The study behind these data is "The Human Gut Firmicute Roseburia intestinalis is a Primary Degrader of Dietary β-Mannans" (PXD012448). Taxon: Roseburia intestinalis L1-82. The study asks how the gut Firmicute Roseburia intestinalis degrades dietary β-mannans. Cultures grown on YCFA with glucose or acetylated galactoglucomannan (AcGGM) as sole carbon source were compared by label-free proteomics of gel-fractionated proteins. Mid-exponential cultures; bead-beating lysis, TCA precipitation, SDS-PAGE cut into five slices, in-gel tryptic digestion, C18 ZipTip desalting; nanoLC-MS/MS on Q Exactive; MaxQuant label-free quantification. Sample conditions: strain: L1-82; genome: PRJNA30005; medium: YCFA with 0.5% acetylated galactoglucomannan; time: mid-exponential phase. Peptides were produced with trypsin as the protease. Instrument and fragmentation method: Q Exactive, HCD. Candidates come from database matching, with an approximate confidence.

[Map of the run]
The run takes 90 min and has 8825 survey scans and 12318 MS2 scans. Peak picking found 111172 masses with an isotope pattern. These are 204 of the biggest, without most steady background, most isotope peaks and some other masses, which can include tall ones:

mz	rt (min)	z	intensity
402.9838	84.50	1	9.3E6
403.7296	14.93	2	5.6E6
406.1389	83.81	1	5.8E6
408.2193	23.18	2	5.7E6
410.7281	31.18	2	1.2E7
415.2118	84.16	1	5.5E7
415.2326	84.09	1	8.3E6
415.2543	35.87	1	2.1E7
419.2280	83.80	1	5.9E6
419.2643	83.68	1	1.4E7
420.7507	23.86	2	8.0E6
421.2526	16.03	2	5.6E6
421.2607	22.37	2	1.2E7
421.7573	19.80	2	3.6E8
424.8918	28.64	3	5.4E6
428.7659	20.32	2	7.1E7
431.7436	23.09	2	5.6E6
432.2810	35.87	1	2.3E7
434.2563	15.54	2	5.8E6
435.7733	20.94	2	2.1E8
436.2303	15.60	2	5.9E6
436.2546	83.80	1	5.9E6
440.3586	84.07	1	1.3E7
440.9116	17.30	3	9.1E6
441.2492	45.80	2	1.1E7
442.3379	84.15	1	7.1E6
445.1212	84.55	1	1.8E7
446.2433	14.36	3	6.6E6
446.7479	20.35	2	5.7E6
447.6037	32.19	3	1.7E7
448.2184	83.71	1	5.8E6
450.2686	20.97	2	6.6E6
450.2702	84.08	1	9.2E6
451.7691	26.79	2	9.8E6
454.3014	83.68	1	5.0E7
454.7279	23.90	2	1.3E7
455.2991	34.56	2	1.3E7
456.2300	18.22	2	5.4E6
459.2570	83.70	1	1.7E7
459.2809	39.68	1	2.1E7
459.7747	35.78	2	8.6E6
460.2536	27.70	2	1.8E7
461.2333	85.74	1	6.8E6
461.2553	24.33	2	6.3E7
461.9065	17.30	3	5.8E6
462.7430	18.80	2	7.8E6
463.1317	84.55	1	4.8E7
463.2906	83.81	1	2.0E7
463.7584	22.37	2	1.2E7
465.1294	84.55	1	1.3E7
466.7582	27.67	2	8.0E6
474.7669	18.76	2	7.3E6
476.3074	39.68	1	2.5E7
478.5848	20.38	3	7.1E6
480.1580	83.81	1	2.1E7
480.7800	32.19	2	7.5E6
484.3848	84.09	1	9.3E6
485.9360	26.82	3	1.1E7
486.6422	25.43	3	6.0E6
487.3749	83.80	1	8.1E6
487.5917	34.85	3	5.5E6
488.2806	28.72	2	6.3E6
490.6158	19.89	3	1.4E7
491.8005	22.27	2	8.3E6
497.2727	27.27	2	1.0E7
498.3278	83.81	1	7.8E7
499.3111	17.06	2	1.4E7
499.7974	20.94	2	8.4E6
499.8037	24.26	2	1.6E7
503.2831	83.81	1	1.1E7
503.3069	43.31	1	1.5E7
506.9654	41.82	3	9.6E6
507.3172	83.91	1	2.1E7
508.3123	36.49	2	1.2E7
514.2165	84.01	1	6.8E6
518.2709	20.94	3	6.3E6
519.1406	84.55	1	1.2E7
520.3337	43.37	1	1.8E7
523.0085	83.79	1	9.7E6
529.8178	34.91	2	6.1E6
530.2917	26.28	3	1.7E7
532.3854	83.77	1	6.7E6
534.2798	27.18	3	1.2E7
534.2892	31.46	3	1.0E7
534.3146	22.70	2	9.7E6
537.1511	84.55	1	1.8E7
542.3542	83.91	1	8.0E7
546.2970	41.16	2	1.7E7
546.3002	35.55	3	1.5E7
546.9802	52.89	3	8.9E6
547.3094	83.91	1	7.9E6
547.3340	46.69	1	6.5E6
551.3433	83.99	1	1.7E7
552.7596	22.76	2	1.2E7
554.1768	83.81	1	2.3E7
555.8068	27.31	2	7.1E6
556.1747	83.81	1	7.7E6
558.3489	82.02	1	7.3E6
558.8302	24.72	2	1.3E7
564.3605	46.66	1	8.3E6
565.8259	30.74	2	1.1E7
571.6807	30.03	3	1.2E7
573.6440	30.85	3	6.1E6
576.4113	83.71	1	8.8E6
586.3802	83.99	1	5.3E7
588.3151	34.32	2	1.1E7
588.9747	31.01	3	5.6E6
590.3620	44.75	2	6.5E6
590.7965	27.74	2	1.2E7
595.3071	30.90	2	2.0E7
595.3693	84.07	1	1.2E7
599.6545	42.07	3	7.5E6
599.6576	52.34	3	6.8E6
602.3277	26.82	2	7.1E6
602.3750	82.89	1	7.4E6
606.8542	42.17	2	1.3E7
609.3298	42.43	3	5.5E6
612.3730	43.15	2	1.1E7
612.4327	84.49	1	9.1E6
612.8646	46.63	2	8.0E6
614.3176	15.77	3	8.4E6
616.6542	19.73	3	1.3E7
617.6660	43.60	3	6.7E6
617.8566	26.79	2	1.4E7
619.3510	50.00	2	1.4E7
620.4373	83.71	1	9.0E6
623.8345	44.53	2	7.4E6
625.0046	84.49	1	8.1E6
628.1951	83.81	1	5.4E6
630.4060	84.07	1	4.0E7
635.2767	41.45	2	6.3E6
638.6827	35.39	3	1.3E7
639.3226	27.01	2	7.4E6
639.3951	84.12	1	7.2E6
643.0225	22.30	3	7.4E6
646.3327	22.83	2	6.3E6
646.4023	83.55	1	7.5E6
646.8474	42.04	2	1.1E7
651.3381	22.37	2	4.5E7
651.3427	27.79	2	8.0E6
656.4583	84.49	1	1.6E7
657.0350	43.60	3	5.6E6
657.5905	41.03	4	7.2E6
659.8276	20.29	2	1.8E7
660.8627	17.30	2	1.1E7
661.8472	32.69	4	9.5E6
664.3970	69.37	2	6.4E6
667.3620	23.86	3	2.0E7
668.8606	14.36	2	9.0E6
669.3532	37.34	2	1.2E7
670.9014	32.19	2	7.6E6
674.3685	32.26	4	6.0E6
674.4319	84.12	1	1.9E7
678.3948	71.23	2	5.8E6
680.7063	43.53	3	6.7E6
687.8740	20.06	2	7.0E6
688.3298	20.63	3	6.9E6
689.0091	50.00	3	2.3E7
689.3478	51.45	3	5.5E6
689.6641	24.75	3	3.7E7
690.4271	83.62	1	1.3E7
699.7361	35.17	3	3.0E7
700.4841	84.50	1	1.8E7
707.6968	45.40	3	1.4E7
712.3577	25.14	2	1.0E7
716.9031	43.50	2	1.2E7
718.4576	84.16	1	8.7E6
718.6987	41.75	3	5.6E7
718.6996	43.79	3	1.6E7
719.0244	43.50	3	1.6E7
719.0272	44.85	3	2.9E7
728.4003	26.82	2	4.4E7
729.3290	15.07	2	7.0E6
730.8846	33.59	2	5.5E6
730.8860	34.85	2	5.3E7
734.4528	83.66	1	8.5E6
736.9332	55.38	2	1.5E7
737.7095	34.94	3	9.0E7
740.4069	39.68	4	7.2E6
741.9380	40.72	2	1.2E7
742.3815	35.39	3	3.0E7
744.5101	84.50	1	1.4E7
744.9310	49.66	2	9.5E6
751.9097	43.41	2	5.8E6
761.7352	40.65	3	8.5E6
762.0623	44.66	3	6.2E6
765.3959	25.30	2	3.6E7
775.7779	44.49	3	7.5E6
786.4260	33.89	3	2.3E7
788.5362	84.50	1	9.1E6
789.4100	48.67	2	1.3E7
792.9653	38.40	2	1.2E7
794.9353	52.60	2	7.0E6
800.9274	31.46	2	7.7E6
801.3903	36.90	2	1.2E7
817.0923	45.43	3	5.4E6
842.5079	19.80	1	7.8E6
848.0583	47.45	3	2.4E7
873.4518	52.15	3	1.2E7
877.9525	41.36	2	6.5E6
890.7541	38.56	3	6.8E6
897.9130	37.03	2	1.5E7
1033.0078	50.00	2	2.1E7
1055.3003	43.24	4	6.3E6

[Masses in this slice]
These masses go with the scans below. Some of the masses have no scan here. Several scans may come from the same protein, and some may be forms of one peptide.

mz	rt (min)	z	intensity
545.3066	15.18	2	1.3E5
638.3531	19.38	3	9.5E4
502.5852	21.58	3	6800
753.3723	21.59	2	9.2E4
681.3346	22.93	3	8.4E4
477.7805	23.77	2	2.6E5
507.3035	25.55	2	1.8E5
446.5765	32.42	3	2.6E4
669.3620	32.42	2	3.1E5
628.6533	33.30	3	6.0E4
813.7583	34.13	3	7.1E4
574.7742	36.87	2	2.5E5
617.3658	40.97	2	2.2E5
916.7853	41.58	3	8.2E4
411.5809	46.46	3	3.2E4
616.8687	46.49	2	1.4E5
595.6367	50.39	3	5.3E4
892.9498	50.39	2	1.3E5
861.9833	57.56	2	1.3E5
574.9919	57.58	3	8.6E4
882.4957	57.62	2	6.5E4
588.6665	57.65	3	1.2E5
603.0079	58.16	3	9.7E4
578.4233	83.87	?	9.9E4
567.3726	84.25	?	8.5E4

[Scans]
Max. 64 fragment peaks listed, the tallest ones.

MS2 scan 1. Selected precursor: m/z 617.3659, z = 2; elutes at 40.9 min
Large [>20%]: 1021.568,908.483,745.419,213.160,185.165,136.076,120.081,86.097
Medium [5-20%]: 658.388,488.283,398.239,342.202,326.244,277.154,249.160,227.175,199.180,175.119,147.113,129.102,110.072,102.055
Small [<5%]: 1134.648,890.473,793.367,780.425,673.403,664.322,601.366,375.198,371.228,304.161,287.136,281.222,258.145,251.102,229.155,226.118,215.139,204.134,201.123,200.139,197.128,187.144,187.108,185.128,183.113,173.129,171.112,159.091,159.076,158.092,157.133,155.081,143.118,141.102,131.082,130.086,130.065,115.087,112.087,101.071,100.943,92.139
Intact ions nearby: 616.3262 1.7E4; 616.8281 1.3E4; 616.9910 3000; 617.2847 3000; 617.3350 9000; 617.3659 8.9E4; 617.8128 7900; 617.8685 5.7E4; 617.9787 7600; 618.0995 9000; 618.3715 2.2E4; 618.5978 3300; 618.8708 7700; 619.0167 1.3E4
Interpreted peaks: 175.119 is y(1), 304.161 is y(2), 375.198 is y(3), 488.283 is y(4), 601.366 is y(5), 658.388 is y(6), 745.419 is y(7), 908.483 is y(8), 1021.568 is y(9), 1134.648 is y(10), 213.160 is b(2), 326.244 is b(3), 158.092 is y(1)-NH3, 287.136 is y(2)-NH3, 890.473 is y(8)-H2O, 185.165 is a(2), 143.118 is int(GL-CO), 157.133 is int(LA-CO), 171.112 is int(GL), 185.128 is int(LA), 199.180 is int(LL-CO), 227.175 is int(LL), 249.160 is int(LY-CO), 251.102 is int(YS), 258.145 is int(SGL), 277.154 is int(LY), 371.228 is int(SGLL), 86.097 is immonium L/I, 102.055 is immonium E, 112.087 is immonium R-NH3, 136.076 is immonium Y
Rank 1: VLLYSGLLAER (confidence 0.99)
Source protein: Phage protein (RIL182_01006, A0AAQ2UC21)

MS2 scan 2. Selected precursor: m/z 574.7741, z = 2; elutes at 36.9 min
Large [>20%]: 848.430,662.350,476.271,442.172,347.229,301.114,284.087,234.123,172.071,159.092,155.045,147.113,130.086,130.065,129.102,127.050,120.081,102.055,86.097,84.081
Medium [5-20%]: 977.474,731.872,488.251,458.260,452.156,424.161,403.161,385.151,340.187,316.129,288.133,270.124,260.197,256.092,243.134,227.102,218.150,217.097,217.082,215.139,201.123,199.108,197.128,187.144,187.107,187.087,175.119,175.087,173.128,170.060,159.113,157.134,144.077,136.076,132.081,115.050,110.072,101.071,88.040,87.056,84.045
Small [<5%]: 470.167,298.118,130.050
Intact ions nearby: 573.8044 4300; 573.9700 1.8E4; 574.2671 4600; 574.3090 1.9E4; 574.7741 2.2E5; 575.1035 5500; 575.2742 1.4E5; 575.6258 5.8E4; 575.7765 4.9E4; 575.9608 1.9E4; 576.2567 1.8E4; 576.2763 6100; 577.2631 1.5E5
Interpreted peaks: 147.113 is y(1), 260.197 is y(2), 347.229 is y(3), 476.271 is y(4), 662.350 is y(5), 848.430 is y(6), 977.474 is y(7), 172.071 is b(2), 301.114 is b(3), 129.102 is y(1)-H2O, 130.086 is y(1)-NH3, 458.260 is y(4)-H2O, 155.045 is b(2)-NH3, 284.087 is b(3)-NH3, 470.167 is b(4)-NH3, 144.077 is a(2), 173.128 is int(SL-CO), 201.123 is int(SL), 217.082 is int(ES), 288.133 is int(EW-CO), 298.118 is int(EW-H2O), 316.129 is int(EW), 385.151 is int(WES-H2O), 403.161 is int(WES), 84.045 is immonium E-H2O, 84.081 is immonium K-NH3, 86.097 is immonium L/I, 87.056 is immonium N, 102.055 is immonium E, 159.092 is immonium W
Rank 1: GNEWWESLK (confidence 0.99)
Source protein: Glycosylase (ROSINTL182_08557, C7GF52)

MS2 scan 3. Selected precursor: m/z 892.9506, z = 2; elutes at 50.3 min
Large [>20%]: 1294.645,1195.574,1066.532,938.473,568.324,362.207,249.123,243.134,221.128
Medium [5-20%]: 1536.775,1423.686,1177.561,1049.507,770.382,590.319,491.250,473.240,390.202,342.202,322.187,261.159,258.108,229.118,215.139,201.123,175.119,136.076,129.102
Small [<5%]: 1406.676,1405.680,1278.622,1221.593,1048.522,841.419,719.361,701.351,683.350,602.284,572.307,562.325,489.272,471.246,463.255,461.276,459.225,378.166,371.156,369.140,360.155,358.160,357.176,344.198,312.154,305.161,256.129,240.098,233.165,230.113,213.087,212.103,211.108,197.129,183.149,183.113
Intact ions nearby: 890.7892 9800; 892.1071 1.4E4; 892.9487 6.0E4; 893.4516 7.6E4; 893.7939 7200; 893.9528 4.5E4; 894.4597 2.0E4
Interpreted peaks: 175.119 is y(1), 322.187 is y(2), 568.324 is y(4), 683.350 is y(5), 770.382 is y(6), 841.419 is y(7), 938.473 is y(8), 1066.532 is y(9), 1195.574 is y(10), 1294.645 is y(11), 1423.686 is y(12), 1536.775 is y(13), 249.123 is b(2), 362.207 is b(3), 491.250 is b(4), 590.319 is b(5), 719.361 is b(6), 305.161 is y(2)-NH3, 1048.522 is y(9)-H2O, 1049.507 is y(9)-NH3, 1177.561 is y(10)-H2O, 1405.680 is y(12)-H2O, 344.198 is b(3)-H2O, 473.240 is b(4)-H2O, 572.307 is b(5)-H2O, 701.351 is b(6)-H2O, 221.128 is a(2), 463.255 is a(4), 562.325 is a(5), 201.123 is int(EV-CO), 211.108 is int(EV-H2O), 215.139 is int(LE-CO), 229.118 is int(EV), 230.113 is int(EQ-CO), 233.165 is int(FL-CO), 240.098 is int(EQ-H2O), 243.134 is int(LE), 256.129 is int(PAS), 258.108 is int(EQ), 261.159 is int(FL), 342.202 is int(LEV), 357.176 is int(VEQ), 358.160 is int(EVE), 371.156 is int(PASD), 390.202 is int(FLE), 471.246 is int(LEVE), 489.272 is int(FLEV), 1406.676 is y(12)-H2O 13C
Rank 1: TFLEVEQPASDFVFR (confidence 0.99)
Source protein: Phage protein (RIL182_01006, A0AAQ2UC21)

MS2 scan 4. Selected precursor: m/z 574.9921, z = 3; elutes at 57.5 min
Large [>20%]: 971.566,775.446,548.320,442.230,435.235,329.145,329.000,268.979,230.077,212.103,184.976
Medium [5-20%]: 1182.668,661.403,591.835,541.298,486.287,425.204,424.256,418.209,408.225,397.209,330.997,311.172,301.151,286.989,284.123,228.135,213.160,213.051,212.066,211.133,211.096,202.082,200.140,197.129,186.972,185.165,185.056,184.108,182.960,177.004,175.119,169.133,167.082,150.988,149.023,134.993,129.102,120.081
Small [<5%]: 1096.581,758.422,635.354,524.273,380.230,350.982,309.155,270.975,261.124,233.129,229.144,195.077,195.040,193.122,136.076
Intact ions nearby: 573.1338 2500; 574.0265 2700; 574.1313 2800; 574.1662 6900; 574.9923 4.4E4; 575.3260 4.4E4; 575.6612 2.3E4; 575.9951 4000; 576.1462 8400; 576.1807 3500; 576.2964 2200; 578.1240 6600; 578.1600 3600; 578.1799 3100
Interpreted peaks: 175.119 is y(1), 435.235 is y(3), 548.320 is y(4), 661.403 is y(5), 775.446 is y(6), 971.566 is y(8), 486.287 is y(8)²⁺, 1182.668 is y(10), 591.835 is y(10)²⁺, 230.077 is b(2), 329.145 is b(3), 442.230 is b(4), 541.298 is b(5), 418.209 is y(3)-NH3, 758.422 is y(6)-NH3, 212.066 is b(2)-H2O, 213.051 is b(2)-NH3, 425.204 is b(4)-NH3, 524.273 is b(5)-NH3, 202.082 is a(2), 301.151 is a(3), 169.133 is int(VP-CO), 184.108 is int(PN-CO), 185.165 is int(VL-CO), 197.129 is int(VP), 200.140 is int(NL-CO), 212.103 is int(PN), 213.160 is int(VL), 228.135 is int(NL), 233.129 is int(PY-CO), 261.124 is int(PY), 309.155 is int(PNP), 311.172 is int(VPN), 408.225 is int(VPNP), 424.256 is int(LVPN), 635.354 is int(PNPVNL), 136.076 is immonium Y
Rank 1: DNVLVPNPVNLIPYR (confidence 0.99)
Source protein: Phage protein (RIL182_01006, A0AAQ2UC21)

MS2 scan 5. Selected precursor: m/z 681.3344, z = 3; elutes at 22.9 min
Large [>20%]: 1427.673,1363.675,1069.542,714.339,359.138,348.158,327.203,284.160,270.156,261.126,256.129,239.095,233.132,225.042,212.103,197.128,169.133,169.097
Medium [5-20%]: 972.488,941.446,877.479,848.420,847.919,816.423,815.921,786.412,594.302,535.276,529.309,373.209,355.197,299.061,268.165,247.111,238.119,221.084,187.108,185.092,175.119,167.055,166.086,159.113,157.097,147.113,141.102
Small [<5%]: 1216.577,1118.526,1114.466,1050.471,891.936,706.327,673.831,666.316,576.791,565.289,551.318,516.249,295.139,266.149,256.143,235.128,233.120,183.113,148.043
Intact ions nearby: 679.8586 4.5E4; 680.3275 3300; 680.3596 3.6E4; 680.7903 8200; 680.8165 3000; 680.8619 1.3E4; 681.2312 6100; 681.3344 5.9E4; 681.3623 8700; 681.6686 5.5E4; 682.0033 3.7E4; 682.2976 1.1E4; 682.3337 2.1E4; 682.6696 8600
Interpreted peaks: 147.113 is y(1), 373.209 is y(3), 187.108 is y(3)²⁺, 529.309 is y(4), 786.412 is y(6), 972.488 is y(7), 1069.542 is y(8), 535.276 is y(8)²⁺, 1216.577 is y(9), 1427.673 is y(11), 714.339 is y(11)²⁺, 847.919 is y(14)²⁺, 261.126 is b(2), 348.158 is b(3), 516.249 is b(5), 355.197 is y(3)-H2O, 1363.675 is y(11)-CH4SO, 815.921 is y(14)-CH4SO²⁺, 197.128 is b(2)-CH4SO, 284.160 is b(3)-CH4SO, 551.318 is b(6)-CH4SO, 233.132 is a(2), 238.119 is int(SPA-H2O), 256.129 is int(SPA), 268.165 is int(PAV), 359.138 is int(PNM(+15.99)), 816.423 is y(14)-CH4SO²⁺ 13C, 848.420 is y(14)²⁺ 13C
Rank 1: M(+15.99)ISPAVPNM(+15.99)PWQERPEK (confidence 0.99)
Source protein: Glycosylase (ROSINTL182_08557, C7GF52)

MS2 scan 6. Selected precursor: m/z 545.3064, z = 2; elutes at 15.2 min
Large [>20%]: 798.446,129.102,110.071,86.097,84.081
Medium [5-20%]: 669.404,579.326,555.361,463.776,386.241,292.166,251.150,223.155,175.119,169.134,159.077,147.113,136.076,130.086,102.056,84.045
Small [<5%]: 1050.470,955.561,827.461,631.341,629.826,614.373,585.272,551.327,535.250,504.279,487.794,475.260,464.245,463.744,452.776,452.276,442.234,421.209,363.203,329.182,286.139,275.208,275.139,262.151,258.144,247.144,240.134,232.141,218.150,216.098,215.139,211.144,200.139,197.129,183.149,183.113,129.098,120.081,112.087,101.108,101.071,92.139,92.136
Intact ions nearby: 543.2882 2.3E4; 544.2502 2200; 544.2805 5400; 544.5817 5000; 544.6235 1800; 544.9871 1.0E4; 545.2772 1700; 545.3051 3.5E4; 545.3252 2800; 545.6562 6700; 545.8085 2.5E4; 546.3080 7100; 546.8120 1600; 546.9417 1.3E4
Interpreted peaks: 175.119 is y(1), 232.141 is y(2), 555.361 is y(5), 669.404 is y(6), 798.446 is y(7), 463.776 is y(8)²⁺, 292.166 is b(2), 421.209 is b(3), 535.250 is b(4), 275.139 is b(2)-NH3, 84.045 is immonium E-H2O, 84.081 is immonium K-NH3, 86.097 is immonium L/I, 101.108 is immonium K, 102.056 is immonium E, 112.087 is immonium R-NH3, 136.076 is immonium Y
Rank 1: YKENPIIGR (confidence 0.99)
Source protein: Glycosylase (ROSINTL182_08557, C7GF52)

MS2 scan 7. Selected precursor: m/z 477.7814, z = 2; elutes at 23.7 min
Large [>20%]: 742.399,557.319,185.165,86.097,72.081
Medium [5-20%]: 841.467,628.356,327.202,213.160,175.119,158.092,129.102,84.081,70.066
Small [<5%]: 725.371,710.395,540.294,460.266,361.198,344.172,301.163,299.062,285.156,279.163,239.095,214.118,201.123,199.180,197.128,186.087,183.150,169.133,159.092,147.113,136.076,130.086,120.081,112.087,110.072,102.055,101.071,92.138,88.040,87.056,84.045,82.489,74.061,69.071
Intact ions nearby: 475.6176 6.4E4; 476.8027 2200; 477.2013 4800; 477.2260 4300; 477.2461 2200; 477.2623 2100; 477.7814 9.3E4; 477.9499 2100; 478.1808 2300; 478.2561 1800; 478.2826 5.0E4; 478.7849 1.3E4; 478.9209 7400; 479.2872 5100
Interpreted peaks: 175.119 is y(1), 361.198 is y(2), 460.266 is y(3), 557.319 is y(4), 279.163 is y(4)²⁺, 628.356 is y(5), 742.399 is y(6), 841.467 is y(7), 213.160 is b(2), 327.202 is b(3), 158.092 is y(1)-NH3, 344.172 is y(2)-NH3, 540.294 is y(4)-NH3, 725.371 is y(6)-NH3, 185.165 is a(2), 169.133 is int(PV-CO), 186.087 is int(NA), 197.128 is int(PV), 214.118 is int(VN), 285.156 is int(VNA), 70.066 is immonium P, 72.081 is immonium V, 86.097 is immonium L/I, 87.056 is immonium N, 112.087 is immonium R-NH3, 159.092 is immonium W
Rank 1: IVNAPVWR (confidence 0.99)
Source protein: Glycosylase (ROSINTL182_08557, C7GF52)

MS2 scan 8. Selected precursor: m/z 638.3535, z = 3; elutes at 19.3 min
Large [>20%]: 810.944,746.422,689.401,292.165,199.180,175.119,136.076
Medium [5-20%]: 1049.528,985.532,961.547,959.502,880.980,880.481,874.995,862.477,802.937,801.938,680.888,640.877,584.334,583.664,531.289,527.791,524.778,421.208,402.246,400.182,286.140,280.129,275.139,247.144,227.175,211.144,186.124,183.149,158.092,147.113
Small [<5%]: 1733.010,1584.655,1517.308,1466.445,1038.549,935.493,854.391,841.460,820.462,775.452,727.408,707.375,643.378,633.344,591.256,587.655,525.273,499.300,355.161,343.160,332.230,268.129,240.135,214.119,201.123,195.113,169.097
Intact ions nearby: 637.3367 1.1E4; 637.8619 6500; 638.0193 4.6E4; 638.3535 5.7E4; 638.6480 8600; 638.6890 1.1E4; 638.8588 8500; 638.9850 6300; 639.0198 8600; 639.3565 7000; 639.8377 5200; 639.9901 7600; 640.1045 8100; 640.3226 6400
Interpreted peaks: 175.119 is y(1), 402.246 is y(4), 531.289 is y(5), 727.408 is y(7), 841.460 is y(8), 527.791 is y(10)²⁺, 584.334 is y(11)²⁺, 640.877 is y(12)²⁺, 689.401 is y(13)²⁺, 746.422 is y(14)²⁺, 810.944 is y(15)²⁺, 874.995 is y(16)²⁺, 583.664 is y(16)³⁺, 292.165 is b(2), 421.208 is b(3), 268.129 is b(4)²⁺, 158.092 is y(1)-NH3, 680.888 is y(13)-NH3²⁺, 801.938 is y(15)-H2O²⁺, 275.139 is b(2)-NH3, 183.149 is int(PI-CO), 199.180 is int(II-CO), 211.144 is int(PI), 227.175 is int(II), 286.140 is int(VEG), 136.076 is immonium Y
Rank 1: YKENPIIGRNPVEGVAR as its M+1 isotope (confidence 0.99)
Source protein: Glycosylase (ROSINTL182_08557, C7GF52)

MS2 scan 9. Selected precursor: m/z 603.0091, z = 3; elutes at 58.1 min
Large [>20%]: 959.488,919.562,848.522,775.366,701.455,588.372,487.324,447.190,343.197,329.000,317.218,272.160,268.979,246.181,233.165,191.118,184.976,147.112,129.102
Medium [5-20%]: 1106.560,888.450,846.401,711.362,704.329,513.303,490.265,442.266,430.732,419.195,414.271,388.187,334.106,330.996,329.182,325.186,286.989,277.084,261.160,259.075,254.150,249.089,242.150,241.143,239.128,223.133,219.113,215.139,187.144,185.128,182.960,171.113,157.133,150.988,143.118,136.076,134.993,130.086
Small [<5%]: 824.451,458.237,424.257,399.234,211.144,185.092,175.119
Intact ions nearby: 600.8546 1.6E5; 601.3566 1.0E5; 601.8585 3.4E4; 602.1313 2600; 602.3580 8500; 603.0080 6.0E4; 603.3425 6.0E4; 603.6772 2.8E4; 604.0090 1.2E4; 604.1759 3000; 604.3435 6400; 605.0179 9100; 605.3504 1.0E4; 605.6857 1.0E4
Interpreted peaks: 147.112 is y(1), 246.181 is y(2), 317.218 is y(3), 487.324 is y(5), 588.372 is y(6), 701.455 is y(7), 848.522 is y(8), 919.562 is y(9), 277.084 is b(2), 334.106 is b(3), 447.190 is b(4), 704.329 is b(6), 775.366 is b(7), 388.187 is b(7)²⁺, 888.450 is b(8), 959.488 is b(9), 1106.560 is b(10), 129.102 is y(1)-H2O, 130.086 is y(1)-NH3, 259.075 is b(2)-H2O, 824.451 is b(8)-CH4SO, 249.089 is a(2), 419.195 is a(4), 143.118 is int(GI-CO), 157.133 is int(AI-CO), 171.113 is int(GI), 185.128 is int(AI), 187.144 is int(IT-CO), 191.118 is int(AF-CO), 215.139 is int(IT), 219.113 is int(AF), 233.165 is int(FI-CO), 242.150 is int(GLA), 254.150 is int(ITG-H2O), 261.160 is int(FI), 272.160 is int(ITG), 329.182 is int(KEA), 343.197 is int(TGLA), 442.266 is int(IKEA)
Rank 1: M(+15.99)EGIKEAIAFITGLAVK (confidence 0.99)
Source protein: Phage protein (RIL182_01006, A0AAQ2UC21)

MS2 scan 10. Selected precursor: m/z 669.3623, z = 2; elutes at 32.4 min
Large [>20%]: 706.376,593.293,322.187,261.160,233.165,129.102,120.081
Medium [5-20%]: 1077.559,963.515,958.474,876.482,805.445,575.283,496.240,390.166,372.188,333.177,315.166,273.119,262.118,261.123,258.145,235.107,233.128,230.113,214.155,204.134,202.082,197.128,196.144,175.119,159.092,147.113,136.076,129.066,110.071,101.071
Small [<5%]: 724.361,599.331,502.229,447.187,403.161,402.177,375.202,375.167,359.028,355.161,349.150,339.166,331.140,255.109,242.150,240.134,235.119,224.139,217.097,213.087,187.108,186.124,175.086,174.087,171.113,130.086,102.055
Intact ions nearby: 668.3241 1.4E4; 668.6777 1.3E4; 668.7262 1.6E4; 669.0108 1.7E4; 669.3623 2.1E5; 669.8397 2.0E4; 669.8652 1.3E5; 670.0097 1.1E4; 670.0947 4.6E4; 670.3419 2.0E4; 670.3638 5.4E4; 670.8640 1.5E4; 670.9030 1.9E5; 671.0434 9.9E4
Interpreted peaks: 147.113 is y(1), 204.134 is y(2), 333.177 is y(3), 496.240 is y(4), 593.293 is y(5), 706.376 is y(6), 805.445 is y(7), 876.482 is y(8), 963.515 is y(9), 1077.559 is y(10), 261.160 is b(2), 375.202 is b(3), 129.102 is y(1)-H2O, 130.086 is y(1)-NH3, 186.124 is y(2)-H2O, 187.108 is y(2)-NH3, 315.166 is y(3)-H2O, 575.283 is y(5)-H2O, 233.165 is a(2), 171.113 is int(AV), 174.087 is int(NS-CO), 202.082 is int(NS), 233.128 is int(PY-CO), 240.134 is int(SAV-H2O), 255.109 is int(NSA-H2O), 258.145 is int(SAV), 261.123 is int(PY), 262.118 is int(FN), 273.119 is int(NSA), 331.140 is int(FNS-H2O), 349.150 is int(FNS), 372.188 is int(NSAV), 390.166 is int(PYE), 447.187 is int(PYEG), 102.055 is immonium E, 120.081 is immonium F, 136.076 is immonium Y
Rank 1: IFNSAVIPYEGK (confidence 0.99)
Source protein: Glycosylase (ROSINTL182_08557, C7GF52)

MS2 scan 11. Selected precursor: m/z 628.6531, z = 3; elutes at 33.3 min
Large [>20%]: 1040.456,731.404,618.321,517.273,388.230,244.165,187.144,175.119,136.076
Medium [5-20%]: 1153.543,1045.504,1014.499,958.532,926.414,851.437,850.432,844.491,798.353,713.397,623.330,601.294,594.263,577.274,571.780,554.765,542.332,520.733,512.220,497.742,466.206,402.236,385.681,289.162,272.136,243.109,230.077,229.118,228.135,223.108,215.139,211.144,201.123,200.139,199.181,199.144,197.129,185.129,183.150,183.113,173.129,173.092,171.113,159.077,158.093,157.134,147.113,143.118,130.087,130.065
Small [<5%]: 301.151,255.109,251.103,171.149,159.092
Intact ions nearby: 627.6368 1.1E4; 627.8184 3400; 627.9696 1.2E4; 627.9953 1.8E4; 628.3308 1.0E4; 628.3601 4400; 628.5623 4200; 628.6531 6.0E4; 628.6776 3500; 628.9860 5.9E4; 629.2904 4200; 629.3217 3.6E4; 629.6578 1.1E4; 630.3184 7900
Interpreted peaks: 175.119 is y(1), 844.491 is y(7), 185.129 is b(2), 1040.456 is b(9), 1153.543 is b(10), 158.093 is y(1)-NH3, 713.397 is y(6)-H2O, 157.134 is a(2), 136.076 is immonium Y
Rank 1: ALYDIGYDELSRAIER (confidence 0.25)
Source protein: Helix-turn-helix domain-containing protein (GCK47_16020, A0A6L6XIX9), if the peptide is right

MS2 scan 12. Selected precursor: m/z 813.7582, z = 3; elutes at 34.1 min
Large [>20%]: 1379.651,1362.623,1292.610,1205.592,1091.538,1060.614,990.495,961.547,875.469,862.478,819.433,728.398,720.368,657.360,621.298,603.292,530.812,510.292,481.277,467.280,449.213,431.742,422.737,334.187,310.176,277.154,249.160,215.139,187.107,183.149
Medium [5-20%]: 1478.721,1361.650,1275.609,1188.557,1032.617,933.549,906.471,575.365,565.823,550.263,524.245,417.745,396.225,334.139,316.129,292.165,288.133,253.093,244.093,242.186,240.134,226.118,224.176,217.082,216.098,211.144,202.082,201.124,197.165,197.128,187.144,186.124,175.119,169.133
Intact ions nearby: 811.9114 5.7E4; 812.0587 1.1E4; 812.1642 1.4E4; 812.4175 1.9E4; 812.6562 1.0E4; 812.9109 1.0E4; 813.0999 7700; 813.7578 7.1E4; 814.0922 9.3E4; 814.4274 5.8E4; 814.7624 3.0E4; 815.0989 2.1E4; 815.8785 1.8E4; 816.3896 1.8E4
Interpreted peaks: no assignments
Rank 1: no peptide assigned

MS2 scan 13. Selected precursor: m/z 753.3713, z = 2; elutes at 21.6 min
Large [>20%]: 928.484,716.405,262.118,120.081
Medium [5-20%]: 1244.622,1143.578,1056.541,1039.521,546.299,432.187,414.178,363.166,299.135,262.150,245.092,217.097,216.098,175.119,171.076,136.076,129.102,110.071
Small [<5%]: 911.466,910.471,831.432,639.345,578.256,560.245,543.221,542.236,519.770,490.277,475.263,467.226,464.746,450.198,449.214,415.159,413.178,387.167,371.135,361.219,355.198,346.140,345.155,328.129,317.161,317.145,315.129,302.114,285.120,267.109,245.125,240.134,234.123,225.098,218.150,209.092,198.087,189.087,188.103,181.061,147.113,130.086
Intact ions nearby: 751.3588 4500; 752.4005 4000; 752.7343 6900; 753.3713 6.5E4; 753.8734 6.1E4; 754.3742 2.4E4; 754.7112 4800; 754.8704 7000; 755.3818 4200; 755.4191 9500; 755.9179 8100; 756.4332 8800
Interpreted peaks: 175.119 is y(1), 262.150 is y(2), 361.219 is y(3), 475.263 is y(4), 546.299 is y(5), 716.405 is y(7), 831.432 is y(8), 928.484 is y(9), 464.746 is y(9)²⁺, 1056.541 is y(10), 1143.578 is y(11), 1244.622 is y(12), 262.118 is b(2), 363.166 is b(3), 450.198 is b(4), 578.256 is b(5), 245.125 is y(2)-NH3, 910.471 is y(9)-H2O, 911.466 is y(9)-NH3, 1039.521 is y(10)-NH3, 519.770 is y(10)-H2O²⁺, 245.092 is b(2)-NH3, 345.155 is b(3)-H2O, 346.140 is b(3)-NH3, 432.187 is b(4)-H2O, 560.245 is b(5)-H2O, 234.123 is a(2), 171.076 is int(TS-H2O), 188.103 is int(NT-CO), 189.087 is int(TS), 198.087 is int(NT-H2O), 216.098 is int(NT), 299.135 is int(TSQ-H2O), 317.145 is int(TSQ), 120.081 is immonium F
Rank 1: FNTSQPDGLANVSR (confidence 0.99)
Source protein: DUF4352 domain-containing protein (ROSINTL182_05627, C7G6W0)

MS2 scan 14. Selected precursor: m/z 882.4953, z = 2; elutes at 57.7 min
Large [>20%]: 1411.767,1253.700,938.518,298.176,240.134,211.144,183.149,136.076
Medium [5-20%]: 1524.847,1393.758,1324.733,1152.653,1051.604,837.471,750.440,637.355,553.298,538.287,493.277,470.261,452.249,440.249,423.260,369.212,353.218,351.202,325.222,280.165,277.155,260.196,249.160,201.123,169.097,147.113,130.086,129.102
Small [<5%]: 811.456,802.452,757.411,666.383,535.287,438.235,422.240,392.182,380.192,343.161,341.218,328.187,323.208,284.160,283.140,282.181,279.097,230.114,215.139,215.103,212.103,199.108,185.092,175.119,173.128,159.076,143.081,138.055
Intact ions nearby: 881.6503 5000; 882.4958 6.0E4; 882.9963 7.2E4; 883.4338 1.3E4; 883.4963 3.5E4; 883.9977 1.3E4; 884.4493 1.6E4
Interpreted peaks: 147.113 is y(1), 260.196 is y(2), 423.260 is y(3), 538.287 is y(4), 637.355 is y(5), 750.440 is y(6), 837.471 is y(7), 938.518 is y(8), 1051.604 is y(9), 1152.653 is y(10), 1253.700 is y(11), 1324.733 is y(12), 1411.767 is y(13), 1524.847 is y(14), 811.456 is y(15)²⁺, 143.081 is b(2), 240.134 is b(3), 353.218 is b(4), 440.249 is b(5), 129.102 is y(1)-H2O, 130.086 is y(1)-NH3, 1393.758 is y(13)-H2O, 802.452 is y(15)-H2O²⁺, 422.240 is b(5)-H2O, 493.277 is b(6)-H2O, 325.222 is a(4), 159.076 is int(SA), 169.097 is int(AP), 173.128 is int(IS-CO), 183.149 is int(PI-CO), 201.123 is int(IS), 211.144 is int(PI), 215.103 is int(VD), 215.139 is int(TL), 249.160 is int(YI-CO), 277.155 is int(YI), 279.097 is int(DY), 280.165 is int(PIS-H2O), 282.181 is int(API), 298.176 is int(PIS), 328.187 is int(LVD), 369.212 is int(APIS), 392.182 is int(DYI), 470.261 is int(PISAT), 136.076 is immonium Y
Rank 1: AAPISATTLTSLVDYIK (confidence 0.99)
Source protein: Phage protein (RIL182_01006, A0AAQ2UC21)

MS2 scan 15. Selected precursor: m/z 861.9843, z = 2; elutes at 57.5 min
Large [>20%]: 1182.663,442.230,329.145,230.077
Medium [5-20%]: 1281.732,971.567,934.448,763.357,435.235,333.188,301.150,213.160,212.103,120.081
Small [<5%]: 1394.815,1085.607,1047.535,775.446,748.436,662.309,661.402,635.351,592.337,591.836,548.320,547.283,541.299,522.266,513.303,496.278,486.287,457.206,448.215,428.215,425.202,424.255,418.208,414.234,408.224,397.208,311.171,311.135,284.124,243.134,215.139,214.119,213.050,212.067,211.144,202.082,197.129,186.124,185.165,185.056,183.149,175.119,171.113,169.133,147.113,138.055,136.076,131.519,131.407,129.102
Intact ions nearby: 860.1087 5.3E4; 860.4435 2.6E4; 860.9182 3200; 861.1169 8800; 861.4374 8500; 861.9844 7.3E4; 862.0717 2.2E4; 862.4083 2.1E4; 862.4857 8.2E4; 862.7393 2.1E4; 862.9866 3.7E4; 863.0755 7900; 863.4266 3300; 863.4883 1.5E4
Same neutral mass as scan 4, at another charge and at about the same time. Recurring here: scan 4's y(3), y(4), y(5), y(6), y(8), y(8)²⁺, y(10) and y(10)²⁺.
Interpreted peaks: 175.119 is y(1), 435.235 is y(3), 548.320 is y(4), 661.402 is y(5), 775.446 is y(6), 971.567 is y(8), 486.287 is y(8)²⁺, 1085.607 is y(9), 1182.663 is y(10), 591.836 is y(10)²⁺, 1281.732 is y(11), 1394.815 is y(12), 230.077 is b(2), 329.145 is b(3), 442.230 is b(4), 541.299 is b(5), 418.208 is y(3)-NH3, 212.067 is b(2)-H2O, 213.050 is b(2)-NH3, 311.135 is b(3)-H2O, 425.202 is b(4)-NH3, 202.082 is a(2), 301.150 is a(3), 414.234 is a(4), 513.303 is a(5), 169.133 is int(VP-CO), 183.149 is int(IP-CO), 185.165 is int(VL-CO), 186.124 is int(NV-CO), 197.129 is int(VP), 211.144 is int(IP), 212.103 is int(PN), 213.160 is int(VL), 214.119 is int(NV), 311.171 is int(VPN), 408.224 is int(VPNP), 424.255 is int(LVPN), 522.266 is int(PNPVN), 635.351 is int(PNPVNL), 136.076 is immonium Y, 592.337 is y(10)²⁺ 13C
Rank 1: DNVLVPNPVNLIPYR (confidence 0.99)
Source protein: Phage protein (RIL182_01006, A0AAQ2UC21)

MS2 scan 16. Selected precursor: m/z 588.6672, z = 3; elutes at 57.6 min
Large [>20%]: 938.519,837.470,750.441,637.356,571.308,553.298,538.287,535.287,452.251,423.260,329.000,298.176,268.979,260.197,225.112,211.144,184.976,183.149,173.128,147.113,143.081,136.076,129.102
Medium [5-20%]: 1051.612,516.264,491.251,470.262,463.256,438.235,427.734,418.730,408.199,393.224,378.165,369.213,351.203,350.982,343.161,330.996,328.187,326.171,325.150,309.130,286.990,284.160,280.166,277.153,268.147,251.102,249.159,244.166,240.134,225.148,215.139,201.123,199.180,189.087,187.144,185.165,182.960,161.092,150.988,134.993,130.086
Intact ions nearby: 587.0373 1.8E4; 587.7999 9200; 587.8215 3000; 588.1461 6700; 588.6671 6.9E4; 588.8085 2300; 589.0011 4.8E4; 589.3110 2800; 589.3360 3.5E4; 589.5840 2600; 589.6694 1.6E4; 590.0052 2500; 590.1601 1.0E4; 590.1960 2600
Same neutral mass as scan 14, in a different charge state and at about the same time. Shared peaks include scan 14's y(2), y(3), y(4), y(5), y(6), y(7), y(8) and y(9).
Interpreted peaks: 147.113 is y(1), 260.197 is y(2), 423.260 is y(3), 538.287 is y(4), 637.356 is y(5), 750.441 is y(6), 837.470 is y(7), 938.519 is y(8), 1051.612 is y(9), 143.081 is b(2), 240.134 is b(3), 129.102 is y(1)-H2O, 130.086 is y(1)-NH3, 280.166 is int(PIS-H2O), 298.176 is int(PIS), 328.187 is int(LVD), 369.213 is int(APIS), 378.165 is int(VDY), 470.262 is int(PISAT), 491.251 is int(LVDY), 571.308 is int(PISATT), 136.076 is immonium Y
Rank 1: AAPISATTLTSLVDYIK (confidence 0.99)
Source protein: Phage protein (RIL182_01006, A0AAQ2UC21)

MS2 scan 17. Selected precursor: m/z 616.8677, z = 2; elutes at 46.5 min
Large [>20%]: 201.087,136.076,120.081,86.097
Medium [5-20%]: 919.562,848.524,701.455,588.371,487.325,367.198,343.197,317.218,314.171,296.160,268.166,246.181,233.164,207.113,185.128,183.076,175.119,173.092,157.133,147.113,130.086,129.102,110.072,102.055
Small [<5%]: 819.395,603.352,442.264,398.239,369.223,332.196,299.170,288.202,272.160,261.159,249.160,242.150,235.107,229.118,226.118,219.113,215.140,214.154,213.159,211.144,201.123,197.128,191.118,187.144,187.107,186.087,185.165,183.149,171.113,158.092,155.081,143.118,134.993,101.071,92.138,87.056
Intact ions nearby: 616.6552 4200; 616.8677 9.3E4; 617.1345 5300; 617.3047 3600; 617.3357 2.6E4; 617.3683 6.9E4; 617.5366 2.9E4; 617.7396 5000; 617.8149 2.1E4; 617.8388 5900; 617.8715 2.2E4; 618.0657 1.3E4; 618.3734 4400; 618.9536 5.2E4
Compared with scan 9, the neutral mass is about 574.28 Da lighter. Recurring here: that scan's y(1), y(2), y(3), y(5), y(6), y(7), y(8) and y(9). Shifted by that mass: that scan's b(7) to 201.087 (b(2) here), b(8) to 314.171 (b(3) here).
Interpreted peaks: 147.113 is y(1), 246.181 is y(2), 317.218 is y(3), 487.325 is y(5), 588.371 is y(6), 701.455 is y(7), 848.524 is y(8), 919.562 is y(9), 201.087 is b(2), 314.171 is b(3), 129.102 is y(1)-H2O, 130.086 is y(1)-NH3, 183.076 is b(2)-H2O, 296.160 is b(3)-H2O, 367.198 is b(4)-H2O, 102.055 is a(1), 173.092 is a(2), 143.118 is int(GL-CO), 157.133 is int(AI-CO), 171.113 is int(GL), 185.128 is int(AI), 187.144 is int(IT-CO), 191.118 is int(AF-CO), 197.128 is int(IT-H2O), 215.140 is int(IT), 219.113 is int(AF), 233.164 is int(FI-CO), 242.150 is int(GLA), 261.159 is int(FI), 272.160 is int(ITG), 332.196 is int(IAF), 343.197 is int(TGLA), 86.097 is immonium L/I, 120.081 is immonium F
Rank 1: EAIAFITGLAVK (confidence 0.99)
Source protein: Phage protein (RIL182_01006, A0AAQ2UC21)

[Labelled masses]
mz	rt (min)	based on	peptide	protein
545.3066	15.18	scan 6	YKENPIIGR	Glycosylase (C7GF52)
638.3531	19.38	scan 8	YKENPIIGRNPVEGVAR as its M+1 isotope	Glycosylase (C7GF52)
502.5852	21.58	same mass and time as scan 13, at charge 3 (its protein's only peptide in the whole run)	FNTSQPDGLANVSR	DUF4352 domain-containing protein (C7G6W0) (rests on one peptide)
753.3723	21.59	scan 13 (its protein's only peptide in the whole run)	FNTSQPDGLANVSR	DUF4352 domain-containing protein (C7G6W0) (rests on one peptide)
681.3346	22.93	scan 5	M(+15.99)ISPAVPNM(+15.99)PWQERPEK	Glycosylase (C7GF52)
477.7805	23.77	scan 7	IVNAPVWR	Glycosylase (C7GF52)
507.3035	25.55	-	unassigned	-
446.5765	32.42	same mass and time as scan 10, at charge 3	IFNSAVIPYEGK	Glycosylase (C7GF52)
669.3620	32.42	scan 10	IFNSAVIPYEGK	Glycosylase (C7GF52)
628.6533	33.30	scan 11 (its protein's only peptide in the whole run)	ALYDIGYDELSRAIER (only a guess)	Helix-turn-helix domain-containing protein (A0A6L6XIX9), if the peptide is right (rests on one peptide)
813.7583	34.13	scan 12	unassigned	-
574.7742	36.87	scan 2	GNEWWESLK	Glycosylase (C7GF52)
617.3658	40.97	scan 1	VLLYSGLLAER	Phage protein (A0AAQ2UC21)
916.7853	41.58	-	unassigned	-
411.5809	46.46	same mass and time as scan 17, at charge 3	EAIAFITGLAVK	Phage protein (A0AAQ2UC21)
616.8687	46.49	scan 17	EAIAFITGLAVK	Phage protein (A0AAQ2UC21)
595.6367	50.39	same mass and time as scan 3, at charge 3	TFLEVEQPASDFVFR	Phage protein (A0AAQ2UC21)
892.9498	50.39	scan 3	TFLEVEQPASDFVFR	Phage protein (A0AAQ2UC21)
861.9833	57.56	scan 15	DNVLVPNPVNLIPYR	Phage protein (A0AAQ2UC21)
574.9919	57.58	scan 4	DNVLVPNPVNLIPYR	Phage protein (A0AAQ2UC21)
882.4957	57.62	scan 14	AAPISATTLTSLVDYIK	Phage protein (A0AAQ2UC21)
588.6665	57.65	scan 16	AAPISATTLTSLVDYIK	Phage protein (A0AAQ2UC21)
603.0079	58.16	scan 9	M(+15.99)EGIKEAIAFITGLAVK	Phage protein (A0AAQ2UC21)
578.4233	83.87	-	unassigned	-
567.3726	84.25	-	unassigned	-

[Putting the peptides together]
- Scans 1, 3, 4, 9, 14, 15, 16 and 17: 6 peptides of Phage protein (RIL182_01006, A0AAQ2UC21). These scans cover residues 1-17, 45-61, 81-91 and 168-197 of its 247 residues.
- Scans 2, 5, 6, 7, 8 and 10: 6 peptides of Glycosylase (ROSINTL182_08557, C7GF52). These scans cover residues 36-89 and 237-245 of its 370 residues.